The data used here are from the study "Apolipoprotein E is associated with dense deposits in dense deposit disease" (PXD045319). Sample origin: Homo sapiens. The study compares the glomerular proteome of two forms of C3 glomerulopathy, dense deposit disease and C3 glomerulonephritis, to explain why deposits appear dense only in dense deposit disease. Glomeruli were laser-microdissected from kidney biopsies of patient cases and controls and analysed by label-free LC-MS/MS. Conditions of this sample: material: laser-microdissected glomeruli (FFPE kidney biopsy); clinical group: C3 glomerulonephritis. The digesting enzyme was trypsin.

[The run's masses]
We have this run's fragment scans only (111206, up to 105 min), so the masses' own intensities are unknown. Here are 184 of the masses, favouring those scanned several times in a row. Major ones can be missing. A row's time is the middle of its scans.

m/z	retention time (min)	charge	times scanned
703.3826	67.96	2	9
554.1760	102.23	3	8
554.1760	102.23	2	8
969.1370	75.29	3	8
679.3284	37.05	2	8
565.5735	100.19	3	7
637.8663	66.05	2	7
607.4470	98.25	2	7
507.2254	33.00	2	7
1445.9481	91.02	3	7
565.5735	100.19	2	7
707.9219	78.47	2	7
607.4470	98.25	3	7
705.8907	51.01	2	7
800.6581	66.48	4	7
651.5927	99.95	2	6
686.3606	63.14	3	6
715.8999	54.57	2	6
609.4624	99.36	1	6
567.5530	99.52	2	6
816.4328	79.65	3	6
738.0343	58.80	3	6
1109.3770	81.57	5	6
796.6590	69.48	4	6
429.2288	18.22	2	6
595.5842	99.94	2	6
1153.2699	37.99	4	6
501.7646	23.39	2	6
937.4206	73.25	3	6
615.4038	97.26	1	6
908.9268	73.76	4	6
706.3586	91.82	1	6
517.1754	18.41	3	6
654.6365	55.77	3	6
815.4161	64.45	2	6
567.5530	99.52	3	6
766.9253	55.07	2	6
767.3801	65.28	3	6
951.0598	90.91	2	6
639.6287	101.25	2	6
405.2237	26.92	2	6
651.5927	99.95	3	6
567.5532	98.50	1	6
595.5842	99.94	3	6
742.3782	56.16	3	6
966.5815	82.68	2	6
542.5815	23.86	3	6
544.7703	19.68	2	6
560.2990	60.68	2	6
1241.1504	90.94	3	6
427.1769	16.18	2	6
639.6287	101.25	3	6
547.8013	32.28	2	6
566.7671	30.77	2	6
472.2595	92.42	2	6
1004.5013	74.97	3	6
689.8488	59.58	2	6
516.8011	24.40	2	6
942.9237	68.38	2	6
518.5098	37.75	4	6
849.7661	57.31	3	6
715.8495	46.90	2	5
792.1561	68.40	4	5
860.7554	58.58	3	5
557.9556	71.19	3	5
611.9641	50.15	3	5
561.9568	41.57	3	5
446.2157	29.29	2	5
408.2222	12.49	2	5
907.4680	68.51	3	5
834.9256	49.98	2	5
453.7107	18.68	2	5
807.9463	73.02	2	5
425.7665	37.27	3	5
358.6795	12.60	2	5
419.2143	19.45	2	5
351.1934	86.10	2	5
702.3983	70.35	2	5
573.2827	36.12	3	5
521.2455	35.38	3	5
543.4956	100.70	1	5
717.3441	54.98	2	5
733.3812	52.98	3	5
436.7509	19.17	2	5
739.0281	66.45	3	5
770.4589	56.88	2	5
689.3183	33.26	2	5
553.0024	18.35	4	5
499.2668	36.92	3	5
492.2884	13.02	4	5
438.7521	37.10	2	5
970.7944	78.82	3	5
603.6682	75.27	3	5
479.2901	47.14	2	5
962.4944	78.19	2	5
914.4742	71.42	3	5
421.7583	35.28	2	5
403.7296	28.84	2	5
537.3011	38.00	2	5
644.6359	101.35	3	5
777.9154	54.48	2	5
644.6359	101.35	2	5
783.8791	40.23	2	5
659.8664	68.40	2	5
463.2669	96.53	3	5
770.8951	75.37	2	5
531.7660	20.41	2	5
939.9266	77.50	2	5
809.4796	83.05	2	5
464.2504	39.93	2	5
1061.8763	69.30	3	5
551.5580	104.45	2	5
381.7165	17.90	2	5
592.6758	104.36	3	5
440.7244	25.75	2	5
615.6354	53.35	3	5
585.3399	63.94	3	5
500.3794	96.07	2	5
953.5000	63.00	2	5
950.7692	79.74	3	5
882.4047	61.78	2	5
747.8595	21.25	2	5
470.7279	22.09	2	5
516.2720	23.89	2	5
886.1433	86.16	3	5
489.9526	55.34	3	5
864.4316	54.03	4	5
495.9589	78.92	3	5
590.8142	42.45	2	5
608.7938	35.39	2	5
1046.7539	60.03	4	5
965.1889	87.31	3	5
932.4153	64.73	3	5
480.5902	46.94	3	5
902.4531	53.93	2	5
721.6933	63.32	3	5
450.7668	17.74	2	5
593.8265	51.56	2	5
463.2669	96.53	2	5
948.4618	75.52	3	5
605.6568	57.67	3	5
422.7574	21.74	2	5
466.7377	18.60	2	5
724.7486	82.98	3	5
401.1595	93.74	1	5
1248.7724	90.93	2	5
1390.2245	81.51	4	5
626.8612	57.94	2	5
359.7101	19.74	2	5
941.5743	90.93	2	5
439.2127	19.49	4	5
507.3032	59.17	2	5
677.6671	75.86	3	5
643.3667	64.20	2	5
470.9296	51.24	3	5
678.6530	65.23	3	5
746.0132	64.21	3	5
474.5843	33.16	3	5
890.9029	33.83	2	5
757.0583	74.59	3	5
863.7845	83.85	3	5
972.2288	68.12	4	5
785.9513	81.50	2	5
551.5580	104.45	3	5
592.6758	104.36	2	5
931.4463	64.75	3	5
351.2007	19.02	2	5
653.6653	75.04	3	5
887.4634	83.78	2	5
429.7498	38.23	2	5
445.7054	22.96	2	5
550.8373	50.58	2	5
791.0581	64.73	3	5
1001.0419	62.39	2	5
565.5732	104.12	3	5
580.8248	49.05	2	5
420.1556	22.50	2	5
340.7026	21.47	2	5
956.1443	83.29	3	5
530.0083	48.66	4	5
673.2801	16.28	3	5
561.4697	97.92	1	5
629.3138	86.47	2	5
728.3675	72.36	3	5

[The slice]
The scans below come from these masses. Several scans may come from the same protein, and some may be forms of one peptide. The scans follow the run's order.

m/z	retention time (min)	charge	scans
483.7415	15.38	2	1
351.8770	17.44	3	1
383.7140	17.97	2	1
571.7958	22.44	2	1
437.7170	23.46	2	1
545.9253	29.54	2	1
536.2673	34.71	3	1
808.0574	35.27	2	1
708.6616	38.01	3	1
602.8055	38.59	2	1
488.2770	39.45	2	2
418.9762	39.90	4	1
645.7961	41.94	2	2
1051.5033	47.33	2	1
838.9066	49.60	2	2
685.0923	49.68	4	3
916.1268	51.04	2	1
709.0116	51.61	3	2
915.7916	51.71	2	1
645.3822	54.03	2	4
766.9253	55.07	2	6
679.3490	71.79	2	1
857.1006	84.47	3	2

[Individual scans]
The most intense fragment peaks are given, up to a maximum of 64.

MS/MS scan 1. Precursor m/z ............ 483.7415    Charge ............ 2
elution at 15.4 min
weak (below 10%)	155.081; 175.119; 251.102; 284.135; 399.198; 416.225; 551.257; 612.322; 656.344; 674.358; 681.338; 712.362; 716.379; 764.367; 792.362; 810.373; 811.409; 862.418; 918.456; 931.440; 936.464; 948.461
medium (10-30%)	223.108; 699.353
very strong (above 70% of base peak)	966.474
Peaks accounted for: y1 175.119 | y4 416.225 | y7 716.379 | b2 251.102 | b5 551.257 | b8 792.362 | y4-NH3 399.198 | y6-NH3 612.322 | y7-NH3 699.353 | y8-NH3 862.418 | a2 223.108 | a8 764.367 | prec 966.474
What it could be:
1. SYSGRPGSR - more likely than not, 75%

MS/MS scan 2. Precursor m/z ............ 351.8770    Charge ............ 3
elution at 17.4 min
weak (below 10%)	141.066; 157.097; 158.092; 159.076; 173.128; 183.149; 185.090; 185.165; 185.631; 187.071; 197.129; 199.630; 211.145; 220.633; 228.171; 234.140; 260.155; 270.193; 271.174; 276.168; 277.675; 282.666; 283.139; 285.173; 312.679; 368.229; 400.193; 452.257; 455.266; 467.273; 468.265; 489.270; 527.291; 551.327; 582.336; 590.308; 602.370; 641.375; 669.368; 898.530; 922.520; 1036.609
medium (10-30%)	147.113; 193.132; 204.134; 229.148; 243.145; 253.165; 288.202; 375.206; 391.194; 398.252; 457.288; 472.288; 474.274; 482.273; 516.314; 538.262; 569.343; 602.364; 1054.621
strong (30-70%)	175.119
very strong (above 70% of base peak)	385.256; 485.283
Peaks accounted for: y1 175.119 | y2 288.202 | y3 385.256 | y3^2 193.132 | y4 472.288 | y5 569.343 | y5^2 285.173 | b2 270.193 | b3 398.252 | b3^2 199.630 | b4 485.283 | b4^2 243.145 | b5 582.336 | b6 669.368 | y1-NH3 158.092 | y2-NH3 271.174 | y3-NH3 368.229 | y4-NH3 455.266 | y5-H2O 551.327 | y5-H2O^2 276.168 | y8-H2O 922.520 | b2-NH3 253.165 | b4-H2O 467.273 | b4-H2O^2 234.140 | b5-H2O^2 282.666 | a4 457.288 | a6 641.375 | internal SP-CO 157.097 | internal PL-CO 183.149 | internal SP 185.090 | internal PL 211.145
What it could be:
1. IRQSPSPLR - almost certain, 99%

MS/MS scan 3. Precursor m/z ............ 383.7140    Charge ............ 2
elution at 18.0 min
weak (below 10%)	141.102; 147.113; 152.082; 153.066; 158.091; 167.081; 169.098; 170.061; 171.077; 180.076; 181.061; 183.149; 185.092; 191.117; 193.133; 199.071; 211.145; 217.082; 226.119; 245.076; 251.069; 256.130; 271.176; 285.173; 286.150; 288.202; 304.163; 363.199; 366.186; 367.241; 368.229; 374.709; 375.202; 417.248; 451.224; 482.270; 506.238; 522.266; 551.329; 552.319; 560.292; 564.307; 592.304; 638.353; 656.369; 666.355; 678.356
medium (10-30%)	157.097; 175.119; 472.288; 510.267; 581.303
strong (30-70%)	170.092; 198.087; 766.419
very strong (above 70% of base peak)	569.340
Compared with scan 2, this peptide measures about 287.20 Da lighter. Recurring here: that scan's y1, y2, y4, y5 and y5^2. Moved by the same mass: scan 2's b4 to 198.087 (b2 here).
Peaks accounted for: y1 175.119 | y2 288.202 | y4 472.288 | y5 569.340 | y5^2 285.173 | b2 198.087 | b6 592.304 | y1-NH3 158.091 | y2-NH3 271.176 | y3-NH3 368.229 | y5-H2O 551.329 | y5-NH3 552.319 | b2-H2O 180.076 | b2-NH3 181.061 | a2 170.092 | prec-H2O^2 374.709 | prec-NH3^2 375.202 | prec 766.419 | internal PS-CO 157.097 | internal S(-18.01)P 167.081 | internal PL-CO 183.149 | internal PS 185.092 | internal PL 211.145
What it could be:
1. QS(-18.01)PSPLR - more likely than not, 75%
2. QS(-18.01)PSPIR - less likely, 5%

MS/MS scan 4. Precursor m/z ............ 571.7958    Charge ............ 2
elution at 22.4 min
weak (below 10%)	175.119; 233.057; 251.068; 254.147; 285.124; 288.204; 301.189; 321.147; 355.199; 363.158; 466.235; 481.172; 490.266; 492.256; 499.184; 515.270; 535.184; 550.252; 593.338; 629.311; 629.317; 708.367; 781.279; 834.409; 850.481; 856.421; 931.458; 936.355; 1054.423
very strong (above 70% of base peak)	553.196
Peaks accounted for: y1 175.119 | y5 593.338 | y6 708.367 | y7 850.481 | y8^2 490.266 | b4 550.252
What it could be:
1. YEK(+14.02)DIAAYR - about even, 40%

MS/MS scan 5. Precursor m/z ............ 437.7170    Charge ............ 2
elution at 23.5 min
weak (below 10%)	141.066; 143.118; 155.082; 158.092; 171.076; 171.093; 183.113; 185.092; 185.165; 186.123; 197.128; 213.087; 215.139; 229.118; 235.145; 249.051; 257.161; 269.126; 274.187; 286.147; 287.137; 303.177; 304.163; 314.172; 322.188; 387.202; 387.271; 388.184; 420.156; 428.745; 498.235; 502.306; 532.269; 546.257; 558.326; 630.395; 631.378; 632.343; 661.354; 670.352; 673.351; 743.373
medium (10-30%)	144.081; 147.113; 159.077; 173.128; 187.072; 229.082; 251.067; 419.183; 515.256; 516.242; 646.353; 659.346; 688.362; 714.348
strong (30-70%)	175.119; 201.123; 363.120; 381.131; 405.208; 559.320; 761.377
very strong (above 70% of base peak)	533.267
Peaks accounted for: y1 175.119 | y2 274.187 | y3 387.271 | y5 559.320 | y6 688.362 | b2 187.072 | y1-NH3 158.092 | y2-NH3 257.161 | y6-H2O 670.352 | a2 159.077
What it could be:
1. DAEGDLVR - almost certain, 99%

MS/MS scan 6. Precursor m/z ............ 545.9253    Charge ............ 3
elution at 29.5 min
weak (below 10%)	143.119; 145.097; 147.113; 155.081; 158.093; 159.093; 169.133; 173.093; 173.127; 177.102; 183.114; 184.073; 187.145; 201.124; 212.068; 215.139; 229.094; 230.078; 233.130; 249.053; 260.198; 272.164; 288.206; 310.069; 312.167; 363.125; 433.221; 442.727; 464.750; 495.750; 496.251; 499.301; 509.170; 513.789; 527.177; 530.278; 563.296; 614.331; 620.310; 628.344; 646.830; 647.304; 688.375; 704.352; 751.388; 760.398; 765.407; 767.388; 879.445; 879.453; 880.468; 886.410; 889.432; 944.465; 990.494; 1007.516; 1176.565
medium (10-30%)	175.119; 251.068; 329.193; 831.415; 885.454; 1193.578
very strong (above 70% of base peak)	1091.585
Peaks accounted for: y1 175.119 | y3 329.193 | y5 499.301 | y6 628.344 | y7 765.407 | y8 879.445 | y9 1007.516 | y10 1193.578 | y11^2 646.830 | y12^2 704.352 | b2 229.094 | y1-NH3 158.093 | y3-NH3 312.167 | y9-NH3 990.494 | y9-NH3^2 495.750 | y10-NH3 1176.565 | b2-NH3 212.068 | immonium W 159.093 | y9-NH3^2 isotope 496.251
What it could be:
1. NNDVWQNHEAVPGR - almost certain, 99%

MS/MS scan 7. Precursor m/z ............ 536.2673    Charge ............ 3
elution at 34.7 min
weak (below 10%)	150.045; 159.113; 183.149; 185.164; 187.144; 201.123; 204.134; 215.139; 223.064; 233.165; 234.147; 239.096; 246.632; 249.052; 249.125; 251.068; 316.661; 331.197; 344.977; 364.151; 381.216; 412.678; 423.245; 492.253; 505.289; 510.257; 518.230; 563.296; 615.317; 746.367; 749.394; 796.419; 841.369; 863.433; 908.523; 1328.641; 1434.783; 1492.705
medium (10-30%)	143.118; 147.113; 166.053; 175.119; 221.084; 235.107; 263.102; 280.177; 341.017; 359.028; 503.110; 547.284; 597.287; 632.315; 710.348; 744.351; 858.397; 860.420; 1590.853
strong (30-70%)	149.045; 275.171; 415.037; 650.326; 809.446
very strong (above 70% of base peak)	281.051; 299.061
Peaks accounted for: y1 147.113 | y2 234.147 | y3 381.216 | y4 510.257 | y5 597.287 | y6 744.351 | y7 858.397 | b2 280.177 | b4 492.253 | b4^2 246.632 | b5 563.296 | b6 650.326 | b7 749.394 | b8 863.433 | y7-NH3 841.369 | b6-H2O 632.315 | b6-H2O^2 316.661 | internal FSE 364.151
What it could be:
1. K(+14.02)HPDASVNFSEFSK - highly likely, 90%

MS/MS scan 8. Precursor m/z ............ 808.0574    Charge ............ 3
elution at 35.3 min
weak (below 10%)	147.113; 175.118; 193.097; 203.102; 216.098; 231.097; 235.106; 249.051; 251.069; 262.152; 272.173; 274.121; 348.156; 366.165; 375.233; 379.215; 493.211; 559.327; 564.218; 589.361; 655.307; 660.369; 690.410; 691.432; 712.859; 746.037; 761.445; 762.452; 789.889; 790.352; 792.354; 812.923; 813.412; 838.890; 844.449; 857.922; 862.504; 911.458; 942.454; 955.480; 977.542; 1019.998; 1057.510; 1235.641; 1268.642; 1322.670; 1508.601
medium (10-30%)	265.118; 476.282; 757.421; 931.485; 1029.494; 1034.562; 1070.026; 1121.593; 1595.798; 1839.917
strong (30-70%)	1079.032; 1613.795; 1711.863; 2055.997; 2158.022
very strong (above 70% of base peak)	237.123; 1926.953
Peaks accounted for: y1 175.118 | y2 272.173 | y5 559.327 | y6 660.369 | y7 757.421 | y7^2 379.215 | y8 844.449 | y9 931.485 | y13^2 712.859 | y15^2 812.923 | y16 1711.863 | y17 1839.917 | y18 1926.953 | y19 2055.997 | y20^2 1079.032 | b2 265.118 | b3 366.165 | y17-H2O^2 911.458 | y18-NH3^2 955.480 | y19-NH3^2 1019.998 | y20-H2O^2 1070.026 | b3-H2O 348.156 | b12-H2O^2 655.307 | a2 237.123 | internal TE-CO 203.102 | internal SQ 216.098 | internal TE 231.097
What it could be:
1. TYTESQSSLRSSYSSPTSLSPR at M+1 - almost certain, 99%

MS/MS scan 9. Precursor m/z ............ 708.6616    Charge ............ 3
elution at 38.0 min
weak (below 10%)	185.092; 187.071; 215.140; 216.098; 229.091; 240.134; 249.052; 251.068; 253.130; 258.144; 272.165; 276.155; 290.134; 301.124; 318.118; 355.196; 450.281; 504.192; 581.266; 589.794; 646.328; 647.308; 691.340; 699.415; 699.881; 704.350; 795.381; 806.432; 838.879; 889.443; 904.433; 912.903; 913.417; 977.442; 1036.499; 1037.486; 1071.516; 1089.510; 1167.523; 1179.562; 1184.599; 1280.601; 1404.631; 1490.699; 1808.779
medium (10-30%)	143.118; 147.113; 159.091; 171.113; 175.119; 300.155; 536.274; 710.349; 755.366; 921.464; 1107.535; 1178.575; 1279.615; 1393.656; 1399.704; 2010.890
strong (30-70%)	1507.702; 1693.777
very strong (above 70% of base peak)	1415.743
Peaks accounted for: y1 147.113 | y2 276.155 | y4 536.274 | y6 806.432 | y7 921.464 | y8 1036.499 | y9 1107.535 | y10 1178.575 | y10^2 589.794 | y11 1279.615 | y12 1393.656 | y13 1507.702 | y14 1693.777 | y15^2 912.903 | y16^2 977.442 | y17 2010.890 | b2 171.113 | b3 300.155 | y2-H2O 258.144 | y5-H2O 646.328 | y5-NH3 647.308 | y7-NH3 904.433 | y9-H2O 1089.510 | y10-NH3^2 581.266 | y13-NH3 1490.699 | y14-NH3^2 838.879 | a2 143.118 | a3 272.165 | internal GE 187.071 | internal NT 216.098 | internal NN 229.091 | internal GEMW 504.192 | immonium W 159.091
What it could be:
1. LGEMWNNTAADDK(+14.02)QPYEK - highly likely, 90%

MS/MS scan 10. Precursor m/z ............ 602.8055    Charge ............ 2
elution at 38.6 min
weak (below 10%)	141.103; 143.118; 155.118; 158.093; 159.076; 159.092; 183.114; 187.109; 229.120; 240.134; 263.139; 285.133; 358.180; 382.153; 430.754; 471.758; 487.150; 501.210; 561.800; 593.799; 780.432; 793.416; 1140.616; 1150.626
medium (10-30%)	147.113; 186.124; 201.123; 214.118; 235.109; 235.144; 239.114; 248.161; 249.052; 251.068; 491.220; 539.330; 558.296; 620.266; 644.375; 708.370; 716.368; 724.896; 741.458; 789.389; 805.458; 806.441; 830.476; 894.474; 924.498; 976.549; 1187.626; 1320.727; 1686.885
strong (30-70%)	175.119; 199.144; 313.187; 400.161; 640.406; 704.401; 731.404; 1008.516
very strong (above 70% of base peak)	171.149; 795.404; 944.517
Peaks accounted for: y1 147.113 | y2 248.161 | y6 704.401 | y8^2 471.758 | b3 400.161 | b4 501.210 | y6-CH4SO 640.406 | y8-H2O 924.498 | b3-H2O 382.153 | a2 235.109 | prec-H2O^2 593.799
What it could be:
1. DFHTPIM(+15.99)VTK - highly likely, 90%

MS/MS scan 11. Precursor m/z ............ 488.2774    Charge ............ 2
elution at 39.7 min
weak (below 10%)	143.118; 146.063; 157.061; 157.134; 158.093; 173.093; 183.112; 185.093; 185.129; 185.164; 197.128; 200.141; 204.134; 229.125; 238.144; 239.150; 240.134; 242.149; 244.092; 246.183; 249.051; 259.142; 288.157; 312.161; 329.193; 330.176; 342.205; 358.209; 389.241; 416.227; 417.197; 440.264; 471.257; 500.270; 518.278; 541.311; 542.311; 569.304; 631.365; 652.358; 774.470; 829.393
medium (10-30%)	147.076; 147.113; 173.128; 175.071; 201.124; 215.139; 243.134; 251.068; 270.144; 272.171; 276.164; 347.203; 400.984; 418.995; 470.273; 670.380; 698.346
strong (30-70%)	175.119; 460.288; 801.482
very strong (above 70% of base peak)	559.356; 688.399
Peaks accounted for: y1 175.119 | y2 276.164 | y3 347.203 | y4 460.288 | y5 559.356 | y6 688.399 | y7 801.482 | b2 175.071 | b3 288.157 | b4 417.197 | y1-NH3 158.093 | y2-NH3 259.142 | y3-H2O 329.193 | y3-NH3 330.176 | b2-H2O 157.061 | b3-H2O 270.144 | a2 147.076 | internal LA-CO 157.134 | internal AT 173.093 | internal SL-CO 173.128 | internal SL-H2O 183.112 | internal LA 185.129 | internal SL 201.124 | internal LE-CO 215.139 | internal LE 243.134 | internal LEV 342.205
What it could be:
1. SSLEVLATR - almost certain, 99%

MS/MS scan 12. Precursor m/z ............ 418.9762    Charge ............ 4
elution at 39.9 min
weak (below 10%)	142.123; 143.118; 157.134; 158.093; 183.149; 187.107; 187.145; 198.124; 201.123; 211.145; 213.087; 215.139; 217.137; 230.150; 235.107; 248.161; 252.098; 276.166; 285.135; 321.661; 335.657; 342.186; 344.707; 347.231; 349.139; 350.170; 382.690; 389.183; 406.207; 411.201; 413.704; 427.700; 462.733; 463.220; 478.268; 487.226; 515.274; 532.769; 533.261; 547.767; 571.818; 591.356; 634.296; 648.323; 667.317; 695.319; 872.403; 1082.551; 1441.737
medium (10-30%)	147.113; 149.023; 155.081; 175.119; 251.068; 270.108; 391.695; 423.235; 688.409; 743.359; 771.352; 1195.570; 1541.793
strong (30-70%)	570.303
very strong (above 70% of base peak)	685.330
Peaks accounted for: y1 147.113 | y2 248.161 | y3 347.231 | y4 478.268 | y5 591.356 | y6 688.409 | y6^2 344.707 | b2 215.139 | b10 1082.551 | y2-H2O 230.150 | y13-NH3 1441.737 | y14-H2O 1541.793 | b10-H2O^2 532.769 | b10-NH3^2 533.261 | a2 187.145
What it could be:
1. ITGGRDFHTPIMVTK - almost certain, 99%

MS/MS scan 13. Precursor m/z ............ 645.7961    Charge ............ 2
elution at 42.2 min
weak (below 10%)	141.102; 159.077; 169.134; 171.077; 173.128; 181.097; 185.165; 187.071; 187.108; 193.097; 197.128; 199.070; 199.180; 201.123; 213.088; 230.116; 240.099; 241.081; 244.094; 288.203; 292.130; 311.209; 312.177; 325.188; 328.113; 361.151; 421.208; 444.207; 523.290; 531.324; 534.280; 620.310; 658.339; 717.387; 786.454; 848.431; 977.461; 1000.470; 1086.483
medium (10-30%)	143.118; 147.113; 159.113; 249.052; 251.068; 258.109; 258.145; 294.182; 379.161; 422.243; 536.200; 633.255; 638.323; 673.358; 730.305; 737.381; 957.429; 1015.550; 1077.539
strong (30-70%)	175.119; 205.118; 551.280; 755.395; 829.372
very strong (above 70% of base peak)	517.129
Peaks accounted for: y2 205.118 | y6 658.339 | y7 755.395 | b2 187.071 | b3 244.094 | b5 536.200 | b6 633.255 | b7 730.305 | b8 829.372 | b9 957.429 | b10 1086.483 | y2-H2O 187.108 | y4-H2O 444.207 | y7-H2O 737.381 | a2 159.077 | internal PPV 294.182 | internal PVQ 325.188 | internal PPVQ 422.243 | internal PPVQE 551.280
What it could be:
1. ADGYEPPVQESV - almost certain, 99%

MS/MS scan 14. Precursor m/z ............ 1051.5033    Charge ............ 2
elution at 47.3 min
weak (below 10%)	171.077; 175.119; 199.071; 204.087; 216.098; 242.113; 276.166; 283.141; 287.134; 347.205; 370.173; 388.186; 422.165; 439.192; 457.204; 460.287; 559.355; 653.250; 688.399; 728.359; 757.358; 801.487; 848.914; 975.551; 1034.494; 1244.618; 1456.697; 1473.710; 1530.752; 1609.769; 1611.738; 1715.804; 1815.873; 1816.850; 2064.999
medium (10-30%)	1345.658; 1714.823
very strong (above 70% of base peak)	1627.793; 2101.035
Relative to scan 11, the neutral mass is about 1126.45 Da heavier. Recurring here: scan 11's y1, y2, y3, y4, y5, y6 and y7.
Peaks accounted for: y1 175.119 | y2 276.166 | y3 347.205 | y4 460.287 | y5 559.355 | y6 688.399 | y7 801.487 | y9 975.551 | y12 1244.618 | y13 1345.658 | y14 1473.710 | y15 1530.752 | y16 1627.793 | y17 1714.823 | y18 1815.873 | b2 216.098 | b3 287.134 | b4 388.186 | b8 757.358 | y14-NH3 1456.697 | y14-H2O^2 728.359 | y16-H2O 1609.769 | y17-H2O^2 848.914 | b2-NH3 199.071 | b4-H2O 370.173 | b5-H2O 457.204 | internal SPG 242.113 | internal PGQ 283.141
What it could be:
1. SQATSPGQTN(-17.03)GDSSLEVLATR - more likely than not, 70%

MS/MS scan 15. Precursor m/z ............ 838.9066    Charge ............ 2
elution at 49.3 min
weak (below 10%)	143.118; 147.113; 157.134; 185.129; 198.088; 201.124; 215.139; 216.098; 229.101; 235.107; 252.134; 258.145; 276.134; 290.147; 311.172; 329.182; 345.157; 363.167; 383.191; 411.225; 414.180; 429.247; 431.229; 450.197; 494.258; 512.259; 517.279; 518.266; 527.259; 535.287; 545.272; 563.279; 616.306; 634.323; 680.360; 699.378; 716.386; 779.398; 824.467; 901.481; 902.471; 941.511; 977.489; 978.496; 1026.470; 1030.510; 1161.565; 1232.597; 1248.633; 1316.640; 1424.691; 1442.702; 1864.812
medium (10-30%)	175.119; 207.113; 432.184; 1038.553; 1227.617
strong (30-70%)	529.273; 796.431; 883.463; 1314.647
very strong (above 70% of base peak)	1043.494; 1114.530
Peaks accounted for: y1 175.119 | y2 290.147 | y5 529.273 | y7 699.378 | y8 796.431 | y9 883.463 | y10 1043.494 | y11 1114.530 | y12 1227.617 | y13 1314.647 | y14 1442.702 | b2 235.107 | b3 363.167 | b4 450.197 | b5 563.279 | b6 634.323 | b13 1316.640 | y8-NH3 779.398 | y10-NH3 1026.470 | y14-H2O 1424.691 | b3-H2O 345.157 | b4-H2O 432.184 | b5-H2O 545.272 | b6-H2O 616.306 | a2 207.113 | a5 535.287 | internal LA-CO 157.134 | internal LA 185.129 | internal QS-H2O 198.088 | internal SL 201.124 | internal QS 216.098 | internal FQ 276.134 | internal QSL-H2O 311.172 | internal QSL 329.182
What it could be:
1. SFQSLAC(+57.02)SPGLPAADR - almost certain, 99%

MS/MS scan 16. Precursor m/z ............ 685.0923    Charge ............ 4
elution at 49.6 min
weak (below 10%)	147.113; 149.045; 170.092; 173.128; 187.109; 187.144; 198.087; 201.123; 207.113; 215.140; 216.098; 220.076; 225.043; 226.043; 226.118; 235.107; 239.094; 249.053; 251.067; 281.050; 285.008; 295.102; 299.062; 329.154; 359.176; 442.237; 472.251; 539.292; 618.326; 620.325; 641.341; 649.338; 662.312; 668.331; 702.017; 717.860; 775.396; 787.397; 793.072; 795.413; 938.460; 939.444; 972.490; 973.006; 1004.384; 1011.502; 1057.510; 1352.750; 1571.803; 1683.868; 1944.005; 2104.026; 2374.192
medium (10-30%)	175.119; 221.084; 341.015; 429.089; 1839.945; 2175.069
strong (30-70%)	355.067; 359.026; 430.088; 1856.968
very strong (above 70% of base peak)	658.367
Relative to scan 15, this peptide measures about 1060.54 Da heavier. The peaks in common include that scan's b2 and y1. Shifted by that mass: that scan's y8 to 1856.968 (y18 here), y9 to 1944.005 (y19 here), y10 to 2104.026 (y20 here), y11 to 2175.069 (y21 here).
Peaks accounted for: y1 175.119 | y11^2 618.326 | y15^2 795.413 | y18 1856.968 | y19 1944.005 | y19^2 972.490 | y20 2104.026 | y20^3 702.017 | y21 2175.069 | b2 235.107 | b19^2 1011.502 | y15-H2O 1571.803 | y18-NH3 1839.945 | a2 207.113 | internal DRLS 472.251
What it could be:
1. SFQSLAC(+57.02)SPGLPAADRLSYSGRPGSR - highly likely, 90%

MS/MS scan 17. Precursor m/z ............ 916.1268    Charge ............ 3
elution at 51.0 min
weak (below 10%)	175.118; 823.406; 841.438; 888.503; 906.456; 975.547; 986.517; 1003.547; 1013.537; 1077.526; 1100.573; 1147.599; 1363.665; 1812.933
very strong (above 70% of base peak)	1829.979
Peaks accounted for: y1 175.118 | y8 888.503 | y9 975.547 | y11 1147.599 | y13 1363.665 | y16^2 823.406 | b7 841.438 | b9 1013.537 | b10 1100.573
What it could be:
1. LQLDRSQATSPGQTN(+0.98)GDSSLEVLATR at M+1 - highly likely, 90%

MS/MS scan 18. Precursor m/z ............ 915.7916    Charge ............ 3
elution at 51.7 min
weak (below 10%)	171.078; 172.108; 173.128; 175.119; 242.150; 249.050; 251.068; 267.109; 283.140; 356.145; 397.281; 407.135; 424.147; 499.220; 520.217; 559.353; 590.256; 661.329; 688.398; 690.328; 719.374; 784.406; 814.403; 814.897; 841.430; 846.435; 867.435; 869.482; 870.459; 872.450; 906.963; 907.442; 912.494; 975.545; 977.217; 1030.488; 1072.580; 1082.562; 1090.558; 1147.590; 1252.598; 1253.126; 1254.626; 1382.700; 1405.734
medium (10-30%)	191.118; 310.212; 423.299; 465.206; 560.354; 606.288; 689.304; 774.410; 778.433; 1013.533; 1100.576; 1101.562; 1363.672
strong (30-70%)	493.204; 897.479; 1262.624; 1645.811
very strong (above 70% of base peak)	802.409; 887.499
Compared with scan 11, the neutral mass is about 1769.81 Da heavier. Recurring here: scan 11's y1, y5 and y6.
Peaks accounted for: y1 175.119 | y5 559.353 | y6 688.398 | y9 975.545 | y10 1090.558 | y11 1147.590 | y12 1262.624 | y13 1363.672 | y16 1645.811 | y24^2 1252.598 | b2 242.150 | b8 912.494 | b9 1013.533 | b10 1100.576 | b12 1254.626 | b13 1382.700 | y10-H2O 1072.580 | y16-H2O^2 814.403 | y16-NH3^2 814.897 | b10-H2O 1082.562 | internal PGQ 283.140
What it could be:
1. LQLDRSQATSPGQTN(+0.98)GDSSLEVLATR - almost certain, 99%

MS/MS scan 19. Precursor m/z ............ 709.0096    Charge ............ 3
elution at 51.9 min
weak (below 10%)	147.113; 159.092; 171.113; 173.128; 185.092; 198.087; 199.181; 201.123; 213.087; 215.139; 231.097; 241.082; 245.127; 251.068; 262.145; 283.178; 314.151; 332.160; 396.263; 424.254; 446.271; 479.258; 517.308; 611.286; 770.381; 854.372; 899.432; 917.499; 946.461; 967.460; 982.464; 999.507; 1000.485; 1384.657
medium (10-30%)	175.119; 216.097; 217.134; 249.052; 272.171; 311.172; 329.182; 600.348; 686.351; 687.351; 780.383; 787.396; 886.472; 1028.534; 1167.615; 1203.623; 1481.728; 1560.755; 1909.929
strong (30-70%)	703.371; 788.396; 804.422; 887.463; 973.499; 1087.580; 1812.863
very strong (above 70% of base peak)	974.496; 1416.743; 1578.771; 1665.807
Peaks accounted for: -
What it could be: unassigned

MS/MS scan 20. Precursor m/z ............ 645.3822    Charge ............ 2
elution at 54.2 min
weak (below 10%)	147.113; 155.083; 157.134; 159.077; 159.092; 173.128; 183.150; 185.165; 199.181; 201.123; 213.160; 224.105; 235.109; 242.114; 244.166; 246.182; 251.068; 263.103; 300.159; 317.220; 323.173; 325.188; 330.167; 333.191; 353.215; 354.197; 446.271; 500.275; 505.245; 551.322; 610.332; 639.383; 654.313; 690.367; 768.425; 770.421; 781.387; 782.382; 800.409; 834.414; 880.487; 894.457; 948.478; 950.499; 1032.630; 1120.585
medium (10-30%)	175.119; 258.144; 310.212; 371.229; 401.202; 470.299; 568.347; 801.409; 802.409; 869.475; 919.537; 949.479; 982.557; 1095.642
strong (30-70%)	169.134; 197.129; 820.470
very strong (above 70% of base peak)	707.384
Peaks accounted for: y1 175.119 | y6 610.332 | y7 707.384 | y7^2 354.197 | y8 820.470 | y9 919.537 | y10 1032.630 | b2 159.077 | b3 258.144 | b4 371.229 | b5 470.299 | b4-H2O 353.215 | internal SPG-H2O 224.105 | internal SPG 242.114 | internal VLP 310.212
What it could be:
1. SAVLVLPPSPGPR - almost certain, 99%

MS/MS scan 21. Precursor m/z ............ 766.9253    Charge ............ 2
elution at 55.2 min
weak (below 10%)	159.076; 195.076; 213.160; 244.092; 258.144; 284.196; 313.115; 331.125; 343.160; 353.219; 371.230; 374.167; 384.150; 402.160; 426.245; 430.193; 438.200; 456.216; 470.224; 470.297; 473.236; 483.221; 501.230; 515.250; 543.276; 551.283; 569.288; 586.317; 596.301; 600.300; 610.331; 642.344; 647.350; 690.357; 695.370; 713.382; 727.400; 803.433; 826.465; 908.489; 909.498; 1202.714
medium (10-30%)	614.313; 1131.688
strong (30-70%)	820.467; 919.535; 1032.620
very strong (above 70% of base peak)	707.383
Compared with scan 20, the neutral mass is about 243.09 Da heavier. Shared peaks include that scan's y6, y7, y8, y9 and y10. Moved by the same mass: that scan's b2 to 402.160 (b5 here), b3 to 501.230 (b6 here), b4 to 614.313 (b7 here), b5 to 713.382 (b8 here).
Peaks accounted for: y4 426.245 | y6 610.331 | y7 707.383 | y8 820.467 | y9 919.535 | y10 1032.620 | y11 1131.688 | y12 1202.714 | b3 244.092 | b4 331.125 | b5 402.160 | b6 501.230 | b7 614.313 | b8 713.382 | b9 826.465 | y7-NH3 690.357 | y8-NH3 803.433 | b4-H2O 313.115 | b5-H2O 384.150 | b6-H2O 483.221 | b7-H2O 596.301 | b8-H2O 695.370 | a5 374.167 | a6 473.236 | a7 586.317 | internal SA 159.076 | internal VL 213.160 | internal SAV 258.144 | internal AVL 284.196 | internal SAVL 371.230
What it could be:
1. AGDSAVLVLPPSPGPR - almost certain, 99%

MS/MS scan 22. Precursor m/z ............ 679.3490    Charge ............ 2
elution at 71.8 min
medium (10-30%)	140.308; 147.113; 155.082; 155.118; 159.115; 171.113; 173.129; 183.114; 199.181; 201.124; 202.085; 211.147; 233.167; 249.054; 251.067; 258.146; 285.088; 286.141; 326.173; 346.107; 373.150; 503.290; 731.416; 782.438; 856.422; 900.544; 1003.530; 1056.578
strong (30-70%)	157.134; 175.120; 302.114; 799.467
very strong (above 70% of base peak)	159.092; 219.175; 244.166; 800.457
Peaks accounted for: y1 147.113 | y2 244.166 | y8 799.467 | y10 1056.578 | b2 302.114 | b3 373.150 | y8-NH3 782.438 | internal LGS 258.146 | immonium W 159.092
What it could be:
1. WDAWNALGSLPK - highly likely, 85%

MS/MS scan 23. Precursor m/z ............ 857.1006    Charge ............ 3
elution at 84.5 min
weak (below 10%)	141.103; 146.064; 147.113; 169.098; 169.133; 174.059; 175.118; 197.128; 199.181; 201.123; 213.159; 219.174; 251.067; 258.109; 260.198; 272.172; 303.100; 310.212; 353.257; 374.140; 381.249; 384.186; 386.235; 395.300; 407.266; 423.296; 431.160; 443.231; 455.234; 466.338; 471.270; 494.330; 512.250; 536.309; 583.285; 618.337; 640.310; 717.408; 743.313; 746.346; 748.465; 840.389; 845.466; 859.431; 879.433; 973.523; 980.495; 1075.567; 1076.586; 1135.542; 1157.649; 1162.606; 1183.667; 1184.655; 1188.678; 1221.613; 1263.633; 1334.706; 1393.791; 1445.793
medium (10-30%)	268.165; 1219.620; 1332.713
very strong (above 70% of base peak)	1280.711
Peaks accounted for: y1 175.118 | y2 272.172 | y4 471.270 | y5 618.337 | y6 717.408 | y7 845.466 | y8 973.523 | y10 1183.667 | y11 1280.711 | y12 1393.791 | b1 174.059 | b2 303.100 | b3 374.140 | b4 431.160 | b8 743.313 | a1 146.064 | internal EAG 258.109 | internal PSGAA 384.186
What it could be:
1. (+42.01)-MEAGPSGAAAGAYLPPLQQVFQAPR - almost certain, 99%
Further peaks fit a co-eluting peptide: APVILGSPDDVLEFLK (2+, m/z 856.98): y1 147.113 | b2 169.098 | y2 260.198 | b3 268.165 | b4 381.249 | y3 407.266 | y4 536.309 | y6 748.465 | y9 1075.567 | y10 1162.606 | y11 1219.620 | y12 1332.713 | y13 1445.793

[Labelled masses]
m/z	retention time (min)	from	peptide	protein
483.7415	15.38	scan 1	SYSGRPGSR (uncertain)	PDLIM2, if the peptide is right
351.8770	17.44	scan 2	IRQSPSPLR	PDLIM2
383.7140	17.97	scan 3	QS(-18.01)PSPLR (uncertain)	PDLIM2 (or a close relative), if the peptide is right
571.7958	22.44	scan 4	YEK(+14.02)DIAAYR (only a guess)	HMGB1 (or a close relative), if the peptide is right
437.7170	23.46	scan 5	DAEGDLVR	NCF4
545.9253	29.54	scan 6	NNDVWQNHEAVPGR	GOLIM4
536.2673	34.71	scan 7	K(+14.02)HPDASVNFSEFSK	HMGB1
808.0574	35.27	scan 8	TYTESQSSLRSSYSSPTSLSPR at M+1	PDLIM2
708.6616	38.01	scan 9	LGEMWNNTAADDK(+14.02)QPYEK	HMGB1
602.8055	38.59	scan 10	DFHTPIM(+15.99)VTK	PDLIM2
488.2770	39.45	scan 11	SSLEVLATR	PDLIM2
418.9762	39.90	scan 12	ITGGRDFHTPIMVTK	PDLIM2
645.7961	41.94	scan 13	ADGYEPPVQESV	RPS3A
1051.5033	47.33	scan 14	SQATSPGQTN(-17.03)GDSSLEVLATR (uncertain)	PDLIM2, if the peptide is right
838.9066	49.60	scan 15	SFQSLAC(+57.02)SPGLPAADR	PDLIM2
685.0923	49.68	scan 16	SFQSLAC(+57.02)SPGLPAADRLSYSGRPGSR	PDLIM2
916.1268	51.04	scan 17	LQLDRSQATSPGQTN(+0.98)GDSSLEVLATR at M+1	PDLIM2
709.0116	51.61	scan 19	unknown	-
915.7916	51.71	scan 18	LQLDRSQATSPGQTN(+0.98)GDSSLEVLATR	PDLIM2
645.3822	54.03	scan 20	SAVLVLPPSPGPR	PDLIM2
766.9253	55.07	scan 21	AGDSAVLVLPPSPGPR	PDLIM2
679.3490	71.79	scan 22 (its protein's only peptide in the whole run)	WDAWNALGSLPK	ECI2 (rests on one peptide)
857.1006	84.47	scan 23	(+42.01)-MEAGPSGAAAGAYLPPLQQVFQAPR	AGO1

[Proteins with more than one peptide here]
- Scans 2, 8, 10, 11, 12, 15, 16, 17, 18, 20 and 21: 10 peptides of PDZ and LIM domain protein 2 (PDLIM2, Q96JY6). These scans cover residues 17-31, 69-103, 110-131, 154-179 and 186-201 of its 352 residues. Scans 1, 3 and 14 may belong here too.
- Scans 7 and 9: 2 peptides of High mobility group protein B1 (HMGB1, P09429). These scans cover residues 30-43 and 129-146 of its 215 residues. Scan 4 may belong here too.